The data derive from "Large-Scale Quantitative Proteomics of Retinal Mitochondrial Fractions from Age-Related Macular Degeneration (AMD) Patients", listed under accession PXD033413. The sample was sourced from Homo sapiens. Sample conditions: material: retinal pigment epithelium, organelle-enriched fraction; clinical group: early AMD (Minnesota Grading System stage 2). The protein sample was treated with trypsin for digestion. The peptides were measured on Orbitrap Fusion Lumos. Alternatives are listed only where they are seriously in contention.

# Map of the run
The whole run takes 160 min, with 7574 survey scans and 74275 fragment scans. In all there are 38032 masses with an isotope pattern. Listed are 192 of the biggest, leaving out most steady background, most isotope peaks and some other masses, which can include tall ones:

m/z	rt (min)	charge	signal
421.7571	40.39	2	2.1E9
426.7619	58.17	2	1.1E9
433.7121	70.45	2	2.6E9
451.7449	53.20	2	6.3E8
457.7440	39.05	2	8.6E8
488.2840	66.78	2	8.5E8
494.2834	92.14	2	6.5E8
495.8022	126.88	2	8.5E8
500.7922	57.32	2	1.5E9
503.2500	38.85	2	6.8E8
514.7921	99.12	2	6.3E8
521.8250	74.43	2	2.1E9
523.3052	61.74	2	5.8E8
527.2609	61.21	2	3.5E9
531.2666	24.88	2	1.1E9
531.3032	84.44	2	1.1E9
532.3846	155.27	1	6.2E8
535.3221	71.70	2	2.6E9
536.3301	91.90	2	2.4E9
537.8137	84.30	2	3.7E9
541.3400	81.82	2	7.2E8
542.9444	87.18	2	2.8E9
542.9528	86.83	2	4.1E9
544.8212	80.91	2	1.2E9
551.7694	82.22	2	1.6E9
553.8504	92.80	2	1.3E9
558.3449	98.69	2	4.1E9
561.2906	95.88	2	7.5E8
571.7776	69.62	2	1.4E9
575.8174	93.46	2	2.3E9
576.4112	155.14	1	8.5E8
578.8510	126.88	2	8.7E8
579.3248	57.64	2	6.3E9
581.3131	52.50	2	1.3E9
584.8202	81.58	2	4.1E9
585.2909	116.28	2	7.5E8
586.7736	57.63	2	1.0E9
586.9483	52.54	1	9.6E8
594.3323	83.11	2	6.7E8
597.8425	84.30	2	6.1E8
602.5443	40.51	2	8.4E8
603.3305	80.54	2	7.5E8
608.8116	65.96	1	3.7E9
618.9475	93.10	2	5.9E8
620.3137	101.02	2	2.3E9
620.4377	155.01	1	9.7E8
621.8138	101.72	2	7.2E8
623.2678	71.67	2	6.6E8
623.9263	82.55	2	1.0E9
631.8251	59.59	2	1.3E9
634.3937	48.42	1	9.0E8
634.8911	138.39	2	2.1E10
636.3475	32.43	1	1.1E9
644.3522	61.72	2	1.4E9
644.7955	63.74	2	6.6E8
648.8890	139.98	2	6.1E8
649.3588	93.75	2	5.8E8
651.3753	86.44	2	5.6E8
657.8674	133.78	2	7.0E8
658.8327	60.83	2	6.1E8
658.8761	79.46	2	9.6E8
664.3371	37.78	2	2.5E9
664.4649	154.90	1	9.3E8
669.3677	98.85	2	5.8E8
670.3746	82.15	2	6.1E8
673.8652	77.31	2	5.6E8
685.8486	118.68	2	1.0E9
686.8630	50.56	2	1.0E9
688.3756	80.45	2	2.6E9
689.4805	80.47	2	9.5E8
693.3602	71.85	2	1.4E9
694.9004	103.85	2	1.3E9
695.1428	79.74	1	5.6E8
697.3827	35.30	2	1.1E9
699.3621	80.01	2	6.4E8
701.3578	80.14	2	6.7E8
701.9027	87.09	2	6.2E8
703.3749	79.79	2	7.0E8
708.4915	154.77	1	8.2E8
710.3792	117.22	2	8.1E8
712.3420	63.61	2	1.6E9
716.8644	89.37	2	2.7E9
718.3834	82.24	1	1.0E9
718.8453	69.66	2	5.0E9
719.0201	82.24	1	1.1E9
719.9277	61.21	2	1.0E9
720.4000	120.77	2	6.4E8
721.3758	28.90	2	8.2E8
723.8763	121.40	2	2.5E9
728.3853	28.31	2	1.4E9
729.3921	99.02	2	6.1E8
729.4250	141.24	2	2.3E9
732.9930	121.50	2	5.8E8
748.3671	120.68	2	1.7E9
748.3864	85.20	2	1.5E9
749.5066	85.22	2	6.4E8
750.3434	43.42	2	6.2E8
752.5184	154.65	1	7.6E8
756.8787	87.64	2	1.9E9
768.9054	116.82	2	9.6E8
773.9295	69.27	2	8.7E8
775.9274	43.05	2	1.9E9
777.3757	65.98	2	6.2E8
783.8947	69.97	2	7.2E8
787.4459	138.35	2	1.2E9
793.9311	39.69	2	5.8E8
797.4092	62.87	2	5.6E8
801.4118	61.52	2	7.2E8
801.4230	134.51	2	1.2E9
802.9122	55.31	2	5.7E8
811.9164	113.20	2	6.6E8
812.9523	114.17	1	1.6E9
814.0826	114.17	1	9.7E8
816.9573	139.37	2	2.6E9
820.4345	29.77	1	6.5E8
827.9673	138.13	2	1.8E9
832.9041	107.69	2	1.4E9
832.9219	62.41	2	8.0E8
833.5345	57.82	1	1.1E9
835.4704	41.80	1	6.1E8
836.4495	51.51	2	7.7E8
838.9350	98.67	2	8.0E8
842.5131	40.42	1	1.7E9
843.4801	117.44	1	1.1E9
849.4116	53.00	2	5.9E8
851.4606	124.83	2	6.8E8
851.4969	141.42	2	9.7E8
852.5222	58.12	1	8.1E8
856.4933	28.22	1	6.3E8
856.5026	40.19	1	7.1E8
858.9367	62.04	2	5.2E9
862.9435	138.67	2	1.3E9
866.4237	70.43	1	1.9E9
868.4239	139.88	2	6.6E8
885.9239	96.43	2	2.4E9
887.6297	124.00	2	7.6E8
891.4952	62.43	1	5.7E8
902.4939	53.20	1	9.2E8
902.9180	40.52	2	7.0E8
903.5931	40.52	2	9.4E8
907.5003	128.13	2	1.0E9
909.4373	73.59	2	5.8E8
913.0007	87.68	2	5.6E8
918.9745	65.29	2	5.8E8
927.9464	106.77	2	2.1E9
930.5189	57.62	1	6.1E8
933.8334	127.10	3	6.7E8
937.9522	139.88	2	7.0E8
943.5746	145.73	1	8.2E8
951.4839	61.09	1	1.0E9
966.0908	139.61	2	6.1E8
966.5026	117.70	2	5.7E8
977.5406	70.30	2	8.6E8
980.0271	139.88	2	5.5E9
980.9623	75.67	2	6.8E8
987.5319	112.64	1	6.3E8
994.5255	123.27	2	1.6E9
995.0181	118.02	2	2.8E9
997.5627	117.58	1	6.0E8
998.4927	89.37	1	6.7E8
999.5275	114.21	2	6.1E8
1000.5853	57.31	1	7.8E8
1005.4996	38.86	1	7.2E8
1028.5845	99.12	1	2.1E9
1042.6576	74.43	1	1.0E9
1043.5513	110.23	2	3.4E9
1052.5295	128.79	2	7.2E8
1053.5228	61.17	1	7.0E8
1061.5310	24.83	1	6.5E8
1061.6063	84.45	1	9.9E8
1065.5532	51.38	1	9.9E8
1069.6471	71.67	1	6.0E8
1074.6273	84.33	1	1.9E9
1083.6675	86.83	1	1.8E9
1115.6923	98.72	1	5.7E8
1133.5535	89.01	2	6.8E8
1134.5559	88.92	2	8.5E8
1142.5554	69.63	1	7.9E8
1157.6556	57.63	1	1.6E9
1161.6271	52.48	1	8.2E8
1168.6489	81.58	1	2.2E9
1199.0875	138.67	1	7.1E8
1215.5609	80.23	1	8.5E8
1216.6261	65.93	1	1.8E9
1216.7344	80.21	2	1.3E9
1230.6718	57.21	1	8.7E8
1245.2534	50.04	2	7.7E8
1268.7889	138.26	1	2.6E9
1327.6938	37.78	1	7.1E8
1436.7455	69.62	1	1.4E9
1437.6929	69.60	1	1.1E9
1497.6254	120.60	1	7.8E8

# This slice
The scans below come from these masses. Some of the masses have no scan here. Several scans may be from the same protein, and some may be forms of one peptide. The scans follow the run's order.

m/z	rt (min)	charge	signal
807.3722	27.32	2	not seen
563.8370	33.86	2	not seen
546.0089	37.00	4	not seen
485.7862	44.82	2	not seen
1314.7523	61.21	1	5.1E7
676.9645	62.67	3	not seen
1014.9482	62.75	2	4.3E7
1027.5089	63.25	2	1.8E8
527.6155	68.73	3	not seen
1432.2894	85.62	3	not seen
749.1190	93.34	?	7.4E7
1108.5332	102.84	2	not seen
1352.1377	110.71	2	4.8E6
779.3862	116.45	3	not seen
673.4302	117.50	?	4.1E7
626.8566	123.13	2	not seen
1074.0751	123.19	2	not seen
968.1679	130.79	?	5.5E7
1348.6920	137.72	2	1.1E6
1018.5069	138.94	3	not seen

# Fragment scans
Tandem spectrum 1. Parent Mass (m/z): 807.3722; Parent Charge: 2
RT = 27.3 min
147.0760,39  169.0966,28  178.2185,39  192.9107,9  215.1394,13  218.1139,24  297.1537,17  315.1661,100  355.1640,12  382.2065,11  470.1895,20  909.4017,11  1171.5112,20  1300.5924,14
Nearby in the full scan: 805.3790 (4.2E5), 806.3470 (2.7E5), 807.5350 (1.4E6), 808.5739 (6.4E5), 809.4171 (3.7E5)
Peptide: NSLQNLSQYPM(ox)M(ox)R, tentative
Peak assignments:
b3-H2O: 297.1537
b3: 315.1661
y9: 1171.5112

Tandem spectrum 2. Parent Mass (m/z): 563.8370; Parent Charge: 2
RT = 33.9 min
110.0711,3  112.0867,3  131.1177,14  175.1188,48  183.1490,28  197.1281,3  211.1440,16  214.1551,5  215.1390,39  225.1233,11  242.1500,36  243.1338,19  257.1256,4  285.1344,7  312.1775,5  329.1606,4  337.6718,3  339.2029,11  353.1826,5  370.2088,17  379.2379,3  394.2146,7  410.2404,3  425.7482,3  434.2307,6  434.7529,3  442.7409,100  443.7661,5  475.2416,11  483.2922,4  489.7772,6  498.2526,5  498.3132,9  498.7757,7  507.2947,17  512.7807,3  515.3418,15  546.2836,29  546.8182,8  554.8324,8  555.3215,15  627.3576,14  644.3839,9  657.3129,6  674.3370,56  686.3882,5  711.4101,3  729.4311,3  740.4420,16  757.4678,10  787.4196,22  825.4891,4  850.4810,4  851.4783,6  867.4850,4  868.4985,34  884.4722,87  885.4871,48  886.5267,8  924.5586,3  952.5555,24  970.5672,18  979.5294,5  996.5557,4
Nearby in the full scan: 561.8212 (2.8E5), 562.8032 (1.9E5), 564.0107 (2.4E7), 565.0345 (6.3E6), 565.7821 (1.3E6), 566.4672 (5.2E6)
Peptide: LQQLEALRR, confident
Peak assignments:
immonium R-NH3: 112.0867
y1: 175.1188
a2: 214.1551
b2-NH3: 225.1233
b2: 242.1500
b3-NH3: 353.1826
b3: 370.2088
y6++: 379.2379
y7-NH3++: 434.7529
b4: 483.2922
y4-NH3: 498.3132
y8++: 507.2947
y4: 515.3418
prec-H2O++: 554.8324
prec-NH3++: 555.3215
y5-NH3: 627.3576
y5: 644.3839
y6-NH3: 740.4420
y6: 757.4678
y7-NH3: 868.4985
a8: 924.5586
b8: 952.5555
y8-NH3: 996.5557
Likely interfering peptide: LEPLQAYHR, charge 2, m/z 563.80; its peaks: b2 243.1338, y2 312.1775, y3 475.2416, y5 674.3370, y6 787.4196, y7 884.4722

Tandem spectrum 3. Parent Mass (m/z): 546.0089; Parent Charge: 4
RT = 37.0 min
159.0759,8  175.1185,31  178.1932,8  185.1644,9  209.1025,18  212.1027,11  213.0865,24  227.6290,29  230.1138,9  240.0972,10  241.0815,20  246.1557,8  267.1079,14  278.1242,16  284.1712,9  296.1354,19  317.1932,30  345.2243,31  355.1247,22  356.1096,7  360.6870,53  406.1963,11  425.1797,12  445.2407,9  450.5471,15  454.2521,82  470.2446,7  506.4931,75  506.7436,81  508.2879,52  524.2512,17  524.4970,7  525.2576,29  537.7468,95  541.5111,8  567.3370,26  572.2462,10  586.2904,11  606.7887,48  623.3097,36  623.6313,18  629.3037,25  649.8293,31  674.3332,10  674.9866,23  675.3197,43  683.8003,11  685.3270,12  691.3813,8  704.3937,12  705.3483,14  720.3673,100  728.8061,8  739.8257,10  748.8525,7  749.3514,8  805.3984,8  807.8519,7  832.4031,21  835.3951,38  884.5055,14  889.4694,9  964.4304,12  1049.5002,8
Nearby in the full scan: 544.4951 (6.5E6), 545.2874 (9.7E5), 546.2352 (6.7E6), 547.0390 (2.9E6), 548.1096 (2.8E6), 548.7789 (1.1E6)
Peptide: SAHEFLFHYC(cam)GQHLHAAR, confident
Peak assignments:
b2: 159.0759
y1: 175.1185
y4++: 227.6290
y2: 246.1557
b3-H2O: 278.1242
y5++: 284.1712
b3: 296.1354
y3: 317.1932
b4: 425.1797
y8++: 445.2407
y11+++: 450.5471
y4: 454.2521
y16++++: 506.4931
y16++++ iso1: 506.7436
y17++++: 524.2512
y17++++ iso1: 524.4970
y9++: 525.2576
prec-H2O++++: 541.5111
y5: 567.3370
b5: 572.2462
y14+++: 586.2904
y10++: 606.7887
y15+++: 629.3037
y16+++: 674.9866
y11++: 675.3197
b6: 685.3270
y6: 704.3937
y12++: 748.8525
y12++ iso1: 749.3514
y13++: 805.3984
b13++: 807.8519
b7: 832.4031
y8: 889.4694
y9: 1049.5002

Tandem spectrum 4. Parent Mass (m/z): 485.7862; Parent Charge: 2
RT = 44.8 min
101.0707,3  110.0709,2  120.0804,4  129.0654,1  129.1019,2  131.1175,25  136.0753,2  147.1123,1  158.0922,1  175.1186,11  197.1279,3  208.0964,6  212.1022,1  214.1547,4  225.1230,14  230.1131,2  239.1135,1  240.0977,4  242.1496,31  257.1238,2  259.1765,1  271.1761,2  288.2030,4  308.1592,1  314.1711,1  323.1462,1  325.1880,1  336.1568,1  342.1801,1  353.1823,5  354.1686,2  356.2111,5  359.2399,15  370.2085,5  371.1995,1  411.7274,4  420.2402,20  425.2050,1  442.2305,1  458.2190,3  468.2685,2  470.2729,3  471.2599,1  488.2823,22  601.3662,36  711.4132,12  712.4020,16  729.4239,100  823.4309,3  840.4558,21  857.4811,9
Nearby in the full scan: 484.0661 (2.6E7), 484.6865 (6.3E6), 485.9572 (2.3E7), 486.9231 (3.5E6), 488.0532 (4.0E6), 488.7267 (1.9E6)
Relative to scan 2, this peptide measures about 156.10 Da lighter. Recurring here: scan 2's b2, b3 and y1. Moved by the same mass: that scan's y4 to 359.2399 (y3 here), y5 to 488.2823 (y4 here), y6 to 601.3662 (y5 here).
Peptide: LQQLEALR, confident
Peak assignments:
immonium Q: 101.0707
y1-NH3: 158.0922
y1: 175.1186
a2: 214.1547
b2-NH3: 225.1230
b2: 242.1496
QQ internal: 257.1238
y2-NH3: 271.1761
y2: 288.2030
LEA internal: 314.1711
b3-NH3: 353.1823
y6-H2O++: 356.2111
y3: 359.2399
b3: 370.2085
y7-H2O++: 420.2402
QLEA internal: 442.2305
y4-H2O: 470.2729
y4-NH3: 471.2599
y4: 488.2823
y5: 601.3662
y6-H2O: 711.4132
y6-NH3: 712.4020
y6: 729.4239
y7-NH3: 840.4558
y7: 857.4811

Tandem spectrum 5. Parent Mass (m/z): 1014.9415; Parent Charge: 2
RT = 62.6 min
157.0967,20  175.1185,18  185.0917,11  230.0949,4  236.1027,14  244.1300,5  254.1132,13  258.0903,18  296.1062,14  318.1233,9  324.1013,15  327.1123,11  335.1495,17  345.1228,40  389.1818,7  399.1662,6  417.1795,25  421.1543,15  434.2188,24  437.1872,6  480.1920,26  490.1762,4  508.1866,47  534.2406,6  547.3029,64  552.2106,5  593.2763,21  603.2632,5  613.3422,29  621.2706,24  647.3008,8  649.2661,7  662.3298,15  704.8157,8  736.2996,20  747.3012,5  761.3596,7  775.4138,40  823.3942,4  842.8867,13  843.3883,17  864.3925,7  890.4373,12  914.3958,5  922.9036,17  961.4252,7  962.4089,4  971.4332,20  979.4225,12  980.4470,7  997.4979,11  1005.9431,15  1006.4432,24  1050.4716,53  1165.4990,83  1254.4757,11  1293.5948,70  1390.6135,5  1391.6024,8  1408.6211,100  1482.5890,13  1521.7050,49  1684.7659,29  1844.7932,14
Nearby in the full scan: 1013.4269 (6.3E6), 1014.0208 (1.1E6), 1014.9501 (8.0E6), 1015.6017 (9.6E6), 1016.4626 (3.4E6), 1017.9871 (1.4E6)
Peptide: SPC(cam)YIDKDC(cam)DLDIVC(cam)R, confident
Peak assignments:
a2: 157.0967
y1: 175.1185
b2: 185.0917
PC(cam)-CO internal: 230.0949
DK internal: 244.1300
PC(cam) internal: 258.0903
C(cam)Y-CO internal: 296.1062
y2-NH3: 318.1233
C(cam)Y internal: 324.1013
b3-H2O: 327.1123
y2: 335.1495
b3: 345.1228
PC(cam)Y internal: 421.1543
y3: 434.2188
C(cam)YI internal: 437.1872
a4: 480.1920
b4-H2O: 490.1762
b4: 508.1866
PC(cam)YI internal: 534.2406
y4: 547.3029
C(cam)YID internal: 552.2106
a5: 593.2763
b5-H2O: 603.2632
b5: 621.2706
y10++: 647.3008
PC(cam)YID internal: 649.2661
y5: 662.3298
y11++: 704.8157
b6: 736.2996
y12++: 761.3596
y6: 775.4138
y13++: 842.8867
y13++ iso1: 843.3883
b7: 864.3925
y7: 890.4373
y14-NH3++: 914.3958
y14++: 922.9036
y15++: 971.4332
b8: 979.4225
prec-H2O++: 1005.9431
prec-H2O++ iso1: 1006.4432
y8: 1050.4716
y9: 1165.4990
b10: 1254.4757
y10: 1293.5948
y11-H2O: 1390.6135
y11-NH3: 1391.6024
y11: 1408.6211
b12: 1482.5890
y12: 1521.7050
y13: 1684.7659
y14: 1844.7932

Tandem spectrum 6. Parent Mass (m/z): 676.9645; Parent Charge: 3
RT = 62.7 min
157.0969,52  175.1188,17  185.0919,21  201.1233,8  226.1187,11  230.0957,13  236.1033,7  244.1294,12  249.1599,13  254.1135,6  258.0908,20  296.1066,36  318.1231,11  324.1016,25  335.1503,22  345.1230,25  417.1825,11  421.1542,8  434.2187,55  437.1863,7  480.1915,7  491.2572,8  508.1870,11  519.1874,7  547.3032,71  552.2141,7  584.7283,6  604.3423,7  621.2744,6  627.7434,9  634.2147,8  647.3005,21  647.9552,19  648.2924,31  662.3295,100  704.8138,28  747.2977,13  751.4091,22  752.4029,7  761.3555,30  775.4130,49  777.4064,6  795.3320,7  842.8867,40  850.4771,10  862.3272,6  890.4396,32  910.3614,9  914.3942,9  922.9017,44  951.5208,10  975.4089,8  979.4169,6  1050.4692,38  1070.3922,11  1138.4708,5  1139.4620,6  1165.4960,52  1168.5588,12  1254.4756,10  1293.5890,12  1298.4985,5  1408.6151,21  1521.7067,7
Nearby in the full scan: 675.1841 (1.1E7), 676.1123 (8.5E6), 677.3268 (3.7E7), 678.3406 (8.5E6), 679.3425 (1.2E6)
Same neutral mass as scan 5, in a different charge state and at about the same time. Shared peaks include that scan's y10, y10++, y11, y11++, y12, y12++, y13++ and y14++.
Peptide: SPC(cam)YIDKDC(cam)DLDIVC(cam)R, confident
Peak assignments:
a2: 157.0969
y1: 175.1188
b2: 185.0919
PC(cam)-CO internal: 230.0957
DK internal: 244.1294
PC(cam) internal: 258.0908
C(cam)Y-CO internal: 296.1066
y2-NH3: 318.1231
C(cam)Y internal: 324.1016
y2: 335.1503
b3: 345.1230
PC(cam)Y internal: 421.1542
y3: 434.2187
C(cam)YI internal: 437.1863
a4: 480.1915
b4: 508.1870
DKDC(cam) internal: 519.1874
y4: 547.3032
C(cam)YID internal: 552.2141
b5: 621.2744
b10++: 627.7434
y10++: 647.3005
y15+++: 647.9552
y15+++ iso1: 648.2924
y5: 662.3295
y11++: 704.8138
y12++: 761.3555
y6: 775.4130
y13++: 842.8867
y7: 890.4396
y14-NH3++: 914.3942
y14++: 922.9017
b8: 979.4169
y8: 1050.4692
y9: 1165.4960
b10: 1254.4756
y10: 1293.5890
y11: 1408.6151
y12: 1521.7067

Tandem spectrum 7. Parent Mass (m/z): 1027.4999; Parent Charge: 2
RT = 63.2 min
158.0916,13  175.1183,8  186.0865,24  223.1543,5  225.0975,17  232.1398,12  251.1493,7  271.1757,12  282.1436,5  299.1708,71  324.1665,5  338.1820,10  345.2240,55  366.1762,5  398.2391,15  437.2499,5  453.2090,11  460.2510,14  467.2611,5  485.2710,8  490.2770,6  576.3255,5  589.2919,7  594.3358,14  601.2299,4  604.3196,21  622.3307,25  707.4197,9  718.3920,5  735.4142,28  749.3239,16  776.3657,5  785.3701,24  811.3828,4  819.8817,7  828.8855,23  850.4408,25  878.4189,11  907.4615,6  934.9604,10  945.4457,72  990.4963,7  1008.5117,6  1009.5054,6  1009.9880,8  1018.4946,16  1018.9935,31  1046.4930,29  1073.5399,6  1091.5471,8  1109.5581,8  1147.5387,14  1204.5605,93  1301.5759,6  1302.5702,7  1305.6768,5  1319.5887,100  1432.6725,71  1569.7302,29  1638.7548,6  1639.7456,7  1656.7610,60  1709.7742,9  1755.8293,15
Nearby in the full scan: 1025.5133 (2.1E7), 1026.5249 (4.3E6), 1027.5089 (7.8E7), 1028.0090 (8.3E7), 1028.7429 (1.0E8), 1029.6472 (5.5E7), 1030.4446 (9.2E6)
Peptide: NALVSHLDGTTPVC(cam)EDIGR, confident
Peak assignments:
a2: 158.0916
y1: 175.1183
b2: 186.0865
HL-CO internal: 223.1543
SH internal: 225.0975
y2: 232.1398
HL internal: 251.1493
a3: 271.1757
b3-NH3: 282.1436
b3: 299.1708
VSH internal: 324.1665
SHL internal: 338.1820
y3: 345.2240
HLD internal: 366.1762
b4: 398.2391
LVSH internal: 437.2499
SHLD internal: 453.2090
y4: 460.2510
b5-H2O: 467.2611
b5: 485.2710
y5: 589.2919
a6: 594.3358
PVC(cam)ED internal: 601.2299
b6-H2O: 604.3196
b6: 622.3307
a7: 707.4197
b7-NH3: 718.3920
b7: 735.4142
y6: 749.3239
y14-H2O++: 776.3657
y14++: 785.3701
y15-H2O++: 819.8817
y15++: 828.8855
b8: 850.4408
y16++: 878.4189
b9: 907.4615
y17++: 934.9604
y8: 945.4457
b10-H2O: 990.4963
b10: 1008.5117
prec-H2O++: 1018.4946
prec-NH3++: 1018.9935
y9: 1046.4930
b11-H2O: 1091.5471
b11: 1109.5581
y10: 1147.5387
y11: 1204.5605
y12-H2O: 1301.5759
y12-NH3: 1302.5702
b13: 1305.6768
y12: 1319.5887
y13: 1432.6725
y14: 1569.7302
y15-H2O: 1638.7548
y15-NH3: 1639.7456
y15: 1656.7610
b16: 1709.7742
y16: 1755.8293

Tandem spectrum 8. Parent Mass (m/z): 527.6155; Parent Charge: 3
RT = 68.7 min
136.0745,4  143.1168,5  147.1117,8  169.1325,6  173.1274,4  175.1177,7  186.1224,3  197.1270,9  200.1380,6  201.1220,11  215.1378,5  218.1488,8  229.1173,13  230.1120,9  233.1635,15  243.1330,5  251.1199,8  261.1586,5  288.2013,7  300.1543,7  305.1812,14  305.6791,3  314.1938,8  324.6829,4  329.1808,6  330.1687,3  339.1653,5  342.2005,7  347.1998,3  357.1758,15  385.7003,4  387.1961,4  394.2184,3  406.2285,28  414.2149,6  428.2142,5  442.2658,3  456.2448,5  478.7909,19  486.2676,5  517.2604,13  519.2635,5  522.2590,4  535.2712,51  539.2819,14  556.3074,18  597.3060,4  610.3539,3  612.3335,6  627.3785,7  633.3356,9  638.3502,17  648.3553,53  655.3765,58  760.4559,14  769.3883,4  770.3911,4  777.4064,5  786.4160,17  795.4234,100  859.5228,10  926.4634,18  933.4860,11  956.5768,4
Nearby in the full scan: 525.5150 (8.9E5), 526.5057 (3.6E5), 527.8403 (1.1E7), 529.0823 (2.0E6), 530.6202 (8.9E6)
Peptide: AKELNVMFIETSAK, confident
Peak assignments:
y1: 147.1117
b2: 200.1380
y2-NH3: 201.1220
EL-CO internal: 215.1378
y2: 218.1488
FI-CO internal: 233.1635
EL internal: 243.1330
FI internal: 261.1586
y3: 305.1812
y6++: 324.6829
b3: 329.1808
ELN-H2O internal: 339.1653
ELN internal: 357.1758
y4: 406.2285
b4: 442.2658
ELNV internal: 456.2448
y5-H2O: 517.2604
y5: 535.2712
b5-NH3: 539.2819
b5: 556.3074
a6: 627.3785
b6-NH3: 638.3502
y6: 648.3553
b6: 655.3765
b7-NH3: 769.3883
y7-H2O: 777.4064
b7: 786.4160
y7: 795.4234
y8: 926.4634
b8: 933.4860

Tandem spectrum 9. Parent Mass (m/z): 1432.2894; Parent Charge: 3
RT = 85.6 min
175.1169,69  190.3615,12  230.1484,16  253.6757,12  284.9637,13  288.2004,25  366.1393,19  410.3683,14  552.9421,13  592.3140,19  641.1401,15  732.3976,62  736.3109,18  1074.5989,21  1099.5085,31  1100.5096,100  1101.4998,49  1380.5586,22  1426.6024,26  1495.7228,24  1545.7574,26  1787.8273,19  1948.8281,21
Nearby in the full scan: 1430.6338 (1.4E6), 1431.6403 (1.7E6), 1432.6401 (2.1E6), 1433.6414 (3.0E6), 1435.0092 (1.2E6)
Peptide: TKLEC(cam)ESAC(cam)TEAYSQSDEQYAC(cam)HLGC(cam)QNQLPFAELR via the M+1 peak, tentative
Peak assignments:
y1: 175.1169
b2: 230.1484
y2: 288.2004
y6: 732.3976
b12: 1380.5586
y13: 1545.7574

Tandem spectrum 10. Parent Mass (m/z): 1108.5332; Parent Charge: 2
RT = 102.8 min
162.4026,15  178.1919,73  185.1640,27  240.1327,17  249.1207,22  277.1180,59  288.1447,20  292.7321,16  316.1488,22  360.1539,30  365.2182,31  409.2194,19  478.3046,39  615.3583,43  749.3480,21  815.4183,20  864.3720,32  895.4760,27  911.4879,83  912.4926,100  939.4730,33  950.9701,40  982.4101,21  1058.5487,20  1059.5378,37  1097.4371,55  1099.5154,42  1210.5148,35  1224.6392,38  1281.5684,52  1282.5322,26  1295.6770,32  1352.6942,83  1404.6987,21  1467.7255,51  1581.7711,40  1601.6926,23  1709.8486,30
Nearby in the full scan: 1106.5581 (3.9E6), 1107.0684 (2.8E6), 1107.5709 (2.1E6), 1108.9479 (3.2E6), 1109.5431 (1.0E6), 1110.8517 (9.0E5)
Peptide: FETEKNN(deam)GAGYFLEHLAFK, confident
Peak assignments:
a2: 249.1207
b2: 277.1180
b3-H2O: 360.1539
y3: 365.2182
y4: 478.3046
y5: 615.3583
b6: 749.3480
b7: 864.3720
y10: 1224.6392
y11: 1295.6770
y12: 1352.6942
y13: 1467.7255
y14: 1581.7711
b14: 1601.6926
y15: 1709.8486

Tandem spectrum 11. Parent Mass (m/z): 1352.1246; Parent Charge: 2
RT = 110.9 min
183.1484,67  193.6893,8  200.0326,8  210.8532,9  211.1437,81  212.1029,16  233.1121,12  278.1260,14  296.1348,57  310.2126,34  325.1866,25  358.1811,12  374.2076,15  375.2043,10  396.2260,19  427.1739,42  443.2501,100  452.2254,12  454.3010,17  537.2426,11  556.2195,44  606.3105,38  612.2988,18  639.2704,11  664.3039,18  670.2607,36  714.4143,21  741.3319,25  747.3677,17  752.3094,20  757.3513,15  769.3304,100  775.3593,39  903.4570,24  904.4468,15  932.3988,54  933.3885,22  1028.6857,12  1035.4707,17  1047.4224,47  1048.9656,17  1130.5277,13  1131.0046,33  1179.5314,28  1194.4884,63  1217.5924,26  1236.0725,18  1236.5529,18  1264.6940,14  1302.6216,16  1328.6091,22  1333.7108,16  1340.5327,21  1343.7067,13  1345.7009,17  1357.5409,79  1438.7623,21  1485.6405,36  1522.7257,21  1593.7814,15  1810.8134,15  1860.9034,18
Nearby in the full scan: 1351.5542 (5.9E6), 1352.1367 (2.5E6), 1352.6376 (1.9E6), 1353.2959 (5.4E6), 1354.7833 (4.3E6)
Peptide: YIYDQC(cam)PAVAGYGPIEQ(deam)LPDYNR, leaning
Peak assignments:
y3: 452.2254
b4-H2O: 537.2426
y5: 664.3039
y8: 1035.4707
y9-H2O: 1130.5277
y11: 1302.6216
y13: 1522.7257
y14: 1593.7814
y17: 1860.9034

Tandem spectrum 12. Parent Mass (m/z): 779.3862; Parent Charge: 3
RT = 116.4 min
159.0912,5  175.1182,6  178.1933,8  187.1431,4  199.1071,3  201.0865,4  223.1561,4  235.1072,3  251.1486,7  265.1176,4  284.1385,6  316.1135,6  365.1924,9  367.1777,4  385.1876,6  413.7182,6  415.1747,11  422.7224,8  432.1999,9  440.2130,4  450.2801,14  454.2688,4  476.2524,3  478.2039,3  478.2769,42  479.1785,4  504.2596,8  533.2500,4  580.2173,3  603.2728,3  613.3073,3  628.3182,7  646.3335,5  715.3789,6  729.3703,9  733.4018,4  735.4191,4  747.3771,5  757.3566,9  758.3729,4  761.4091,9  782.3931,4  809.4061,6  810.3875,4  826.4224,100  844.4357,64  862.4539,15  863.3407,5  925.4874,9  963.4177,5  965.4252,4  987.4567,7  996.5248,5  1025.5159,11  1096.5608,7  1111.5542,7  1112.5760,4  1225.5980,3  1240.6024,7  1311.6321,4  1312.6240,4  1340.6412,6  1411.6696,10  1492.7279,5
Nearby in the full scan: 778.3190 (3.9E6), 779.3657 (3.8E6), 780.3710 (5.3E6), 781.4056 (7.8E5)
Peptide: HLGGIPWTYAEDAVPT(-h2o)LTPC(cam)R, fairly confident
Peak assignments:
immonium W: 159.0912
y1: 175.1182
TP internal: 199.1071
AE internal: 201.0865
a2: 223.1561
YA internal: 235.1072
b2: 251.1486
TY internal: 265.1176
PW internal: 284.1385
AED internal: 316.1135
b4: 365.1924
PWT-H2O internal: 367.1777
PWT internal: 385.1876
y7++: 413.7182
y3-NH3: 415.1747
b8-H2O++: 422.7224
y3: 432.1999
a5: 450.2801
b5: 478.2769
YAED internal: 479.1785
b9-H2O++: 504.2596
y4: 533.2500
b11++: 613.3073
y5-H2O: 628.3182
y5: 646.3335
y6: 729.3703
b7: 761.4091
y7-NH3: 809.4061
y7: 826.4224
b8-H2O: 844.4357
b8: 862.4539
y8: 925.4874
y9: 996.5248
b9: 1025.5159
b10: 1096.5608
y10: 1111.5542
b11: 1225.5980
y11: 1240.6024
y12: 1311.6321
a12: 1312.6240
b12: 1340.6412
b13: 1411.6696
b14-H2O: 1492.7279

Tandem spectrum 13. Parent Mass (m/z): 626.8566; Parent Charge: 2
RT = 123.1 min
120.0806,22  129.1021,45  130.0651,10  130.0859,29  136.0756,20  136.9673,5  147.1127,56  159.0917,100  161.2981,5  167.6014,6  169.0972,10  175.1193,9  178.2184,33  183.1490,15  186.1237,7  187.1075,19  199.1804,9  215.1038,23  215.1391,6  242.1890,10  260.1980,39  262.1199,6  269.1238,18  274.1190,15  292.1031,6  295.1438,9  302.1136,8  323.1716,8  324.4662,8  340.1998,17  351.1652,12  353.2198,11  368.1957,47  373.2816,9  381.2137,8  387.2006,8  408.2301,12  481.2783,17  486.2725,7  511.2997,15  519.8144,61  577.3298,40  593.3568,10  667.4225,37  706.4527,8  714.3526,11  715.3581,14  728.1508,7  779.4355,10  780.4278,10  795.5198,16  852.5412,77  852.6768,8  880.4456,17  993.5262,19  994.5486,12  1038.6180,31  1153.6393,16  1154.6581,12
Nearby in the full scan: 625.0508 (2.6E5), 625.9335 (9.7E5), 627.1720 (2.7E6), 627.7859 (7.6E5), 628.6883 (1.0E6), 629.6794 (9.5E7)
Peptide: VDWGKFFLLK, confident
Peak assignments:
immonium F: 120.0806
y1-H2O: 129.1021
y1-NH3: 130.0859
y1: 147.1127
immonium W: 159.0917
GK internal: 186.1237
a2: 187.1075
b2: 215.1038
y2-H2O: 242.1890
y2: 260.1980
DW-CO internal: 274.1190
FF internal: 295.1438
DW internal: 302.1136
y3: 373.2816
FFL internal: 408.2301
y8-NH3++: 511.2997
y8++: 519.8144
y9++: 577.3298
y5: 667.4225
b6-H2O: 715.3581
y6: 795.5198
y7: 852.5412
b7: 880.4456
b8: 993.5262
y8: 1038.6180
y9: 1153.6393

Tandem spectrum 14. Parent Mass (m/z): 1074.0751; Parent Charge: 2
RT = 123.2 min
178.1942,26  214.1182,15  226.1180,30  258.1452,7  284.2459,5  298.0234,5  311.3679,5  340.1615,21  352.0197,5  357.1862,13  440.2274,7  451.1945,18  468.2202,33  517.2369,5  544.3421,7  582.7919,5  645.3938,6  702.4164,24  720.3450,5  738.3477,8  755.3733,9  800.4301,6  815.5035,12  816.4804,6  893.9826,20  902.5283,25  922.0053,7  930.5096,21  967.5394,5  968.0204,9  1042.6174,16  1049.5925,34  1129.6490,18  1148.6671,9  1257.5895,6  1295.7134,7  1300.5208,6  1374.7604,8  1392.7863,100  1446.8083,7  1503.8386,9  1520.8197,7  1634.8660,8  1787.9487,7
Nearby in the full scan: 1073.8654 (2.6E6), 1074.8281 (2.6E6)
Peptide: SSLPQNQPFVFSLGTGQVIK, confident
Peak assignments:
PQ internal: 226.1180
SLG internal: 258.1452
PQN internal: 340.1615
PQNQ internal: 468.2202
y5: 544.3421
y6: 645.3938
y7: 702.4164
b7-NH3: 738.3477
b7: 755.3733
y8: 815.5035
y9: 902.5283
y17-NH3++: 922.0053
y17++: 930.5096
y10: 1049.5925
y11: 1148.6671
y12: 1295.7134
y13-H2O: 1374.7604
y13: 1392.7863
y14-NH3: 1503.8386
y14: 1520.8197
y15: 1634.8660

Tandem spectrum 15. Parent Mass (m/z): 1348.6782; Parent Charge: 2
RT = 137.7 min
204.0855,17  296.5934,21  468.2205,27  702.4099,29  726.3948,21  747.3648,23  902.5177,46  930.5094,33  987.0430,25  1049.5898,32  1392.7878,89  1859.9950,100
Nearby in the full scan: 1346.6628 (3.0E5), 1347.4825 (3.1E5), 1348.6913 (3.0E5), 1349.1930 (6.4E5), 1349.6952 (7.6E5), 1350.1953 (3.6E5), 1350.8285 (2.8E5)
Compared with scan 14, this peptide measures about 549.21 Da heavier. Shared peaks include that scan's y7, y9, y10, y13 and y17++.
Peptide: GTEFDSSLPQNQPFVFSLGTGQVIK, fairly confident
Peak assignments:
PQNQ internal: 468.2205
y7: 702.4099
y9: 902.5177
y17++: 930.5094
y18++: 987.0430
y10: 1049.5898
y13: 1392.7878
y17: 1859.9950

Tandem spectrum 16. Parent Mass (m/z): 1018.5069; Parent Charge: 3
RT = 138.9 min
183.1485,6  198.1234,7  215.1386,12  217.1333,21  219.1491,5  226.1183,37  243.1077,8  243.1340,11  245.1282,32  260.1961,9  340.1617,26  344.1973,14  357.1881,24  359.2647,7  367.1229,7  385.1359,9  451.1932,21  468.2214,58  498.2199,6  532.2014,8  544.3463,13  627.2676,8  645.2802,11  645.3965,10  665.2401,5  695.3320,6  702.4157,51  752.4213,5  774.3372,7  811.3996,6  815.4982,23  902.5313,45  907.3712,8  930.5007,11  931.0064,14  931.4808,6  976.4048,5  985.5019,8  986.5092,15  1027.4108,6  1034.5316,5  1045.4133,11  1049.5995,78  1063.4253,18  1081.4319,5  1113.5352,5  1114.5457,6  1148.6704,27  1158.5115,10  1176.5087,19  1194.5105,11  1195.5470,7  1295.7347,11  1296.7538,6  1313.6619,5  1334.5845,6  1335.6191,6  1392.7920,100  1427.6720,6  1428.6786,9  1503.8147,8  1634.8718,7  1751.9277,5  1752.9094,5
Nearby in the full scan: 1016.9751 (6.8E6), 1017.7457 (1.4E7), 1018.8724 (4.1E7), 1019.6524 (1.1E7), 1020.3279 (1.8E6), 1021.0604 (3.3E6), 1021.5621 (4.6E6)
Relative to scan 15, this peptide measures about 357.16 Da heavier. The peaks in common include scan 15's y7, y9, y10, y13 and y17++.
Peptide: LEDGTEFDSSLPQNQPFVFSLGTGQVIK, confident
Peak assignments:
PQ-CO internal: 198.1234
a2: 215.1386
PF-CO internal: 217.1333
PQ internal: 226.1183
QN internal: 243.1077
b2: 243.1340
PF internal: 245.1282
y2: 260.1961
PQN internal: 340.1617
PFV internal: 344.1973
y3: 359.2647
PQNQ internal: 468.2214
b5-H2O: 498.2199
y5: 544.3463
b6-H2O: 627.2676
b6: 645.2802
y6: 645.3965
y7: 702.4157
y14-NH3++: 752.4213
b7-H2O: 774.3372
y8: 815.4982
y9: 902.5313
b8: 907.3712
y17++: 930.5007
y17++ iso1: 931.0064
y10: 1049.5995
b10-H2O: 1063.4253
b10: 1081.4319
y11: 1148.6704
b11-H2O: 1176.5087
b11: 1194.5105
y12: 1295.7347
y13: 1392.7920
y14-NH3: 1503.8147
y15: 1634.8718

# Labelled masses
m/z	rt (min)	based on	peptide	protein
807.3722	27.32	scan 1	NSLQNLSQYPM(ox)M(ox)R (uncertain)	ITPRID2, if the peptide is right
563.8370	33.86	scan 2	LQQLEALRR	ALDH3A2
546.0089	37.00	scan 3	SAHEFLFHYC(cam)GQHLHAAR	ARSD
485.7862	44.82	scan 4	LQQLEALR	ALDH3A2
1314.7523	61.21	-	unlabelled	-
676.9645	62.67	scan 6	SPC(cam)YIDKDC(cam)DLDIVC(cam)R	ALDH3A2
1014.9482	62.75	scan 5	SPC(cam)YIDKDC(cam)DLDIVC(cam)R	ALDH3A2
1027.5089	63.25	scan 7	NALVSHLDGTTPVC(cam)EDIGR	UQCRC1
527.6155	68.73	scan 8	AKELNVMFIETSAK	RAB6A
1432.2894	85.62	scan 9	TKLEC(cam)ESAC(cam)TEAYSQSDEQYAC(cam)HLGC(cam)QNQLPFAELR via the M+1 peak (uncertain)	TMEM59, if the peptide is right
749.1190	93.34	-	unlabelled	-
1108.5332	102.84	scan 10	FETEKNN(deam)GAGYFLEHLAFK	UQCRC1
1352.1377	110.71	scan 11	YIYDQC(cam)PAVAGYGPIEQ(deam)LPDYNR (uncertain)	UQCRC1, if the peptide is right
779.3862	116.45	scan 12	HLGGIPWTYAEDAVPT(-h2o)LTPC(cam)R	UQCRC1
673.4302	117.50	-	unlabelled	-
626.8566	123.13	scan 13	VDWGKFFLLK	ALDH3A2
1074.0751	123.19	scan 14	SSLPQNQPFVFSLGTGQVIK	FKBP2
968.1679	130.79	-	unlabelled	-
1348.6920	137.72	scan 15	GTEFDSSLPQNQPFVFSLGTGQVIK	FKBP2
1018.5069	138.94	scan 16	LEDGTEFDSSLPQNQPFVFSLGTGQVIK	FKBP2

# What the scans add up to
- Scans 2, 4, 5, 6 and 13: 4 peptides of Aldehyde dehydrogenase family 3 member A2 (ALDH3A2, P51648). These scans cover residues 24-32, 212-227 and 448-457 of its 485 residues.
- Scans 7, 10 and 12: 3 peptides of Cytochrome b-c1 complex subunit 1, mitochondrial (UQCRC1, P31930). These scans cover residues 81-99, 249-269 and 397-415 of its 480 residues. Scan 11 may belong here too.
- Scans 14, 15 and 16: 3 peptides of Peptidyl-prolyl cis-trans isomerase FKBP2 (FKBP2, P26885). These scans cover residues 60-87 of its 142 residues.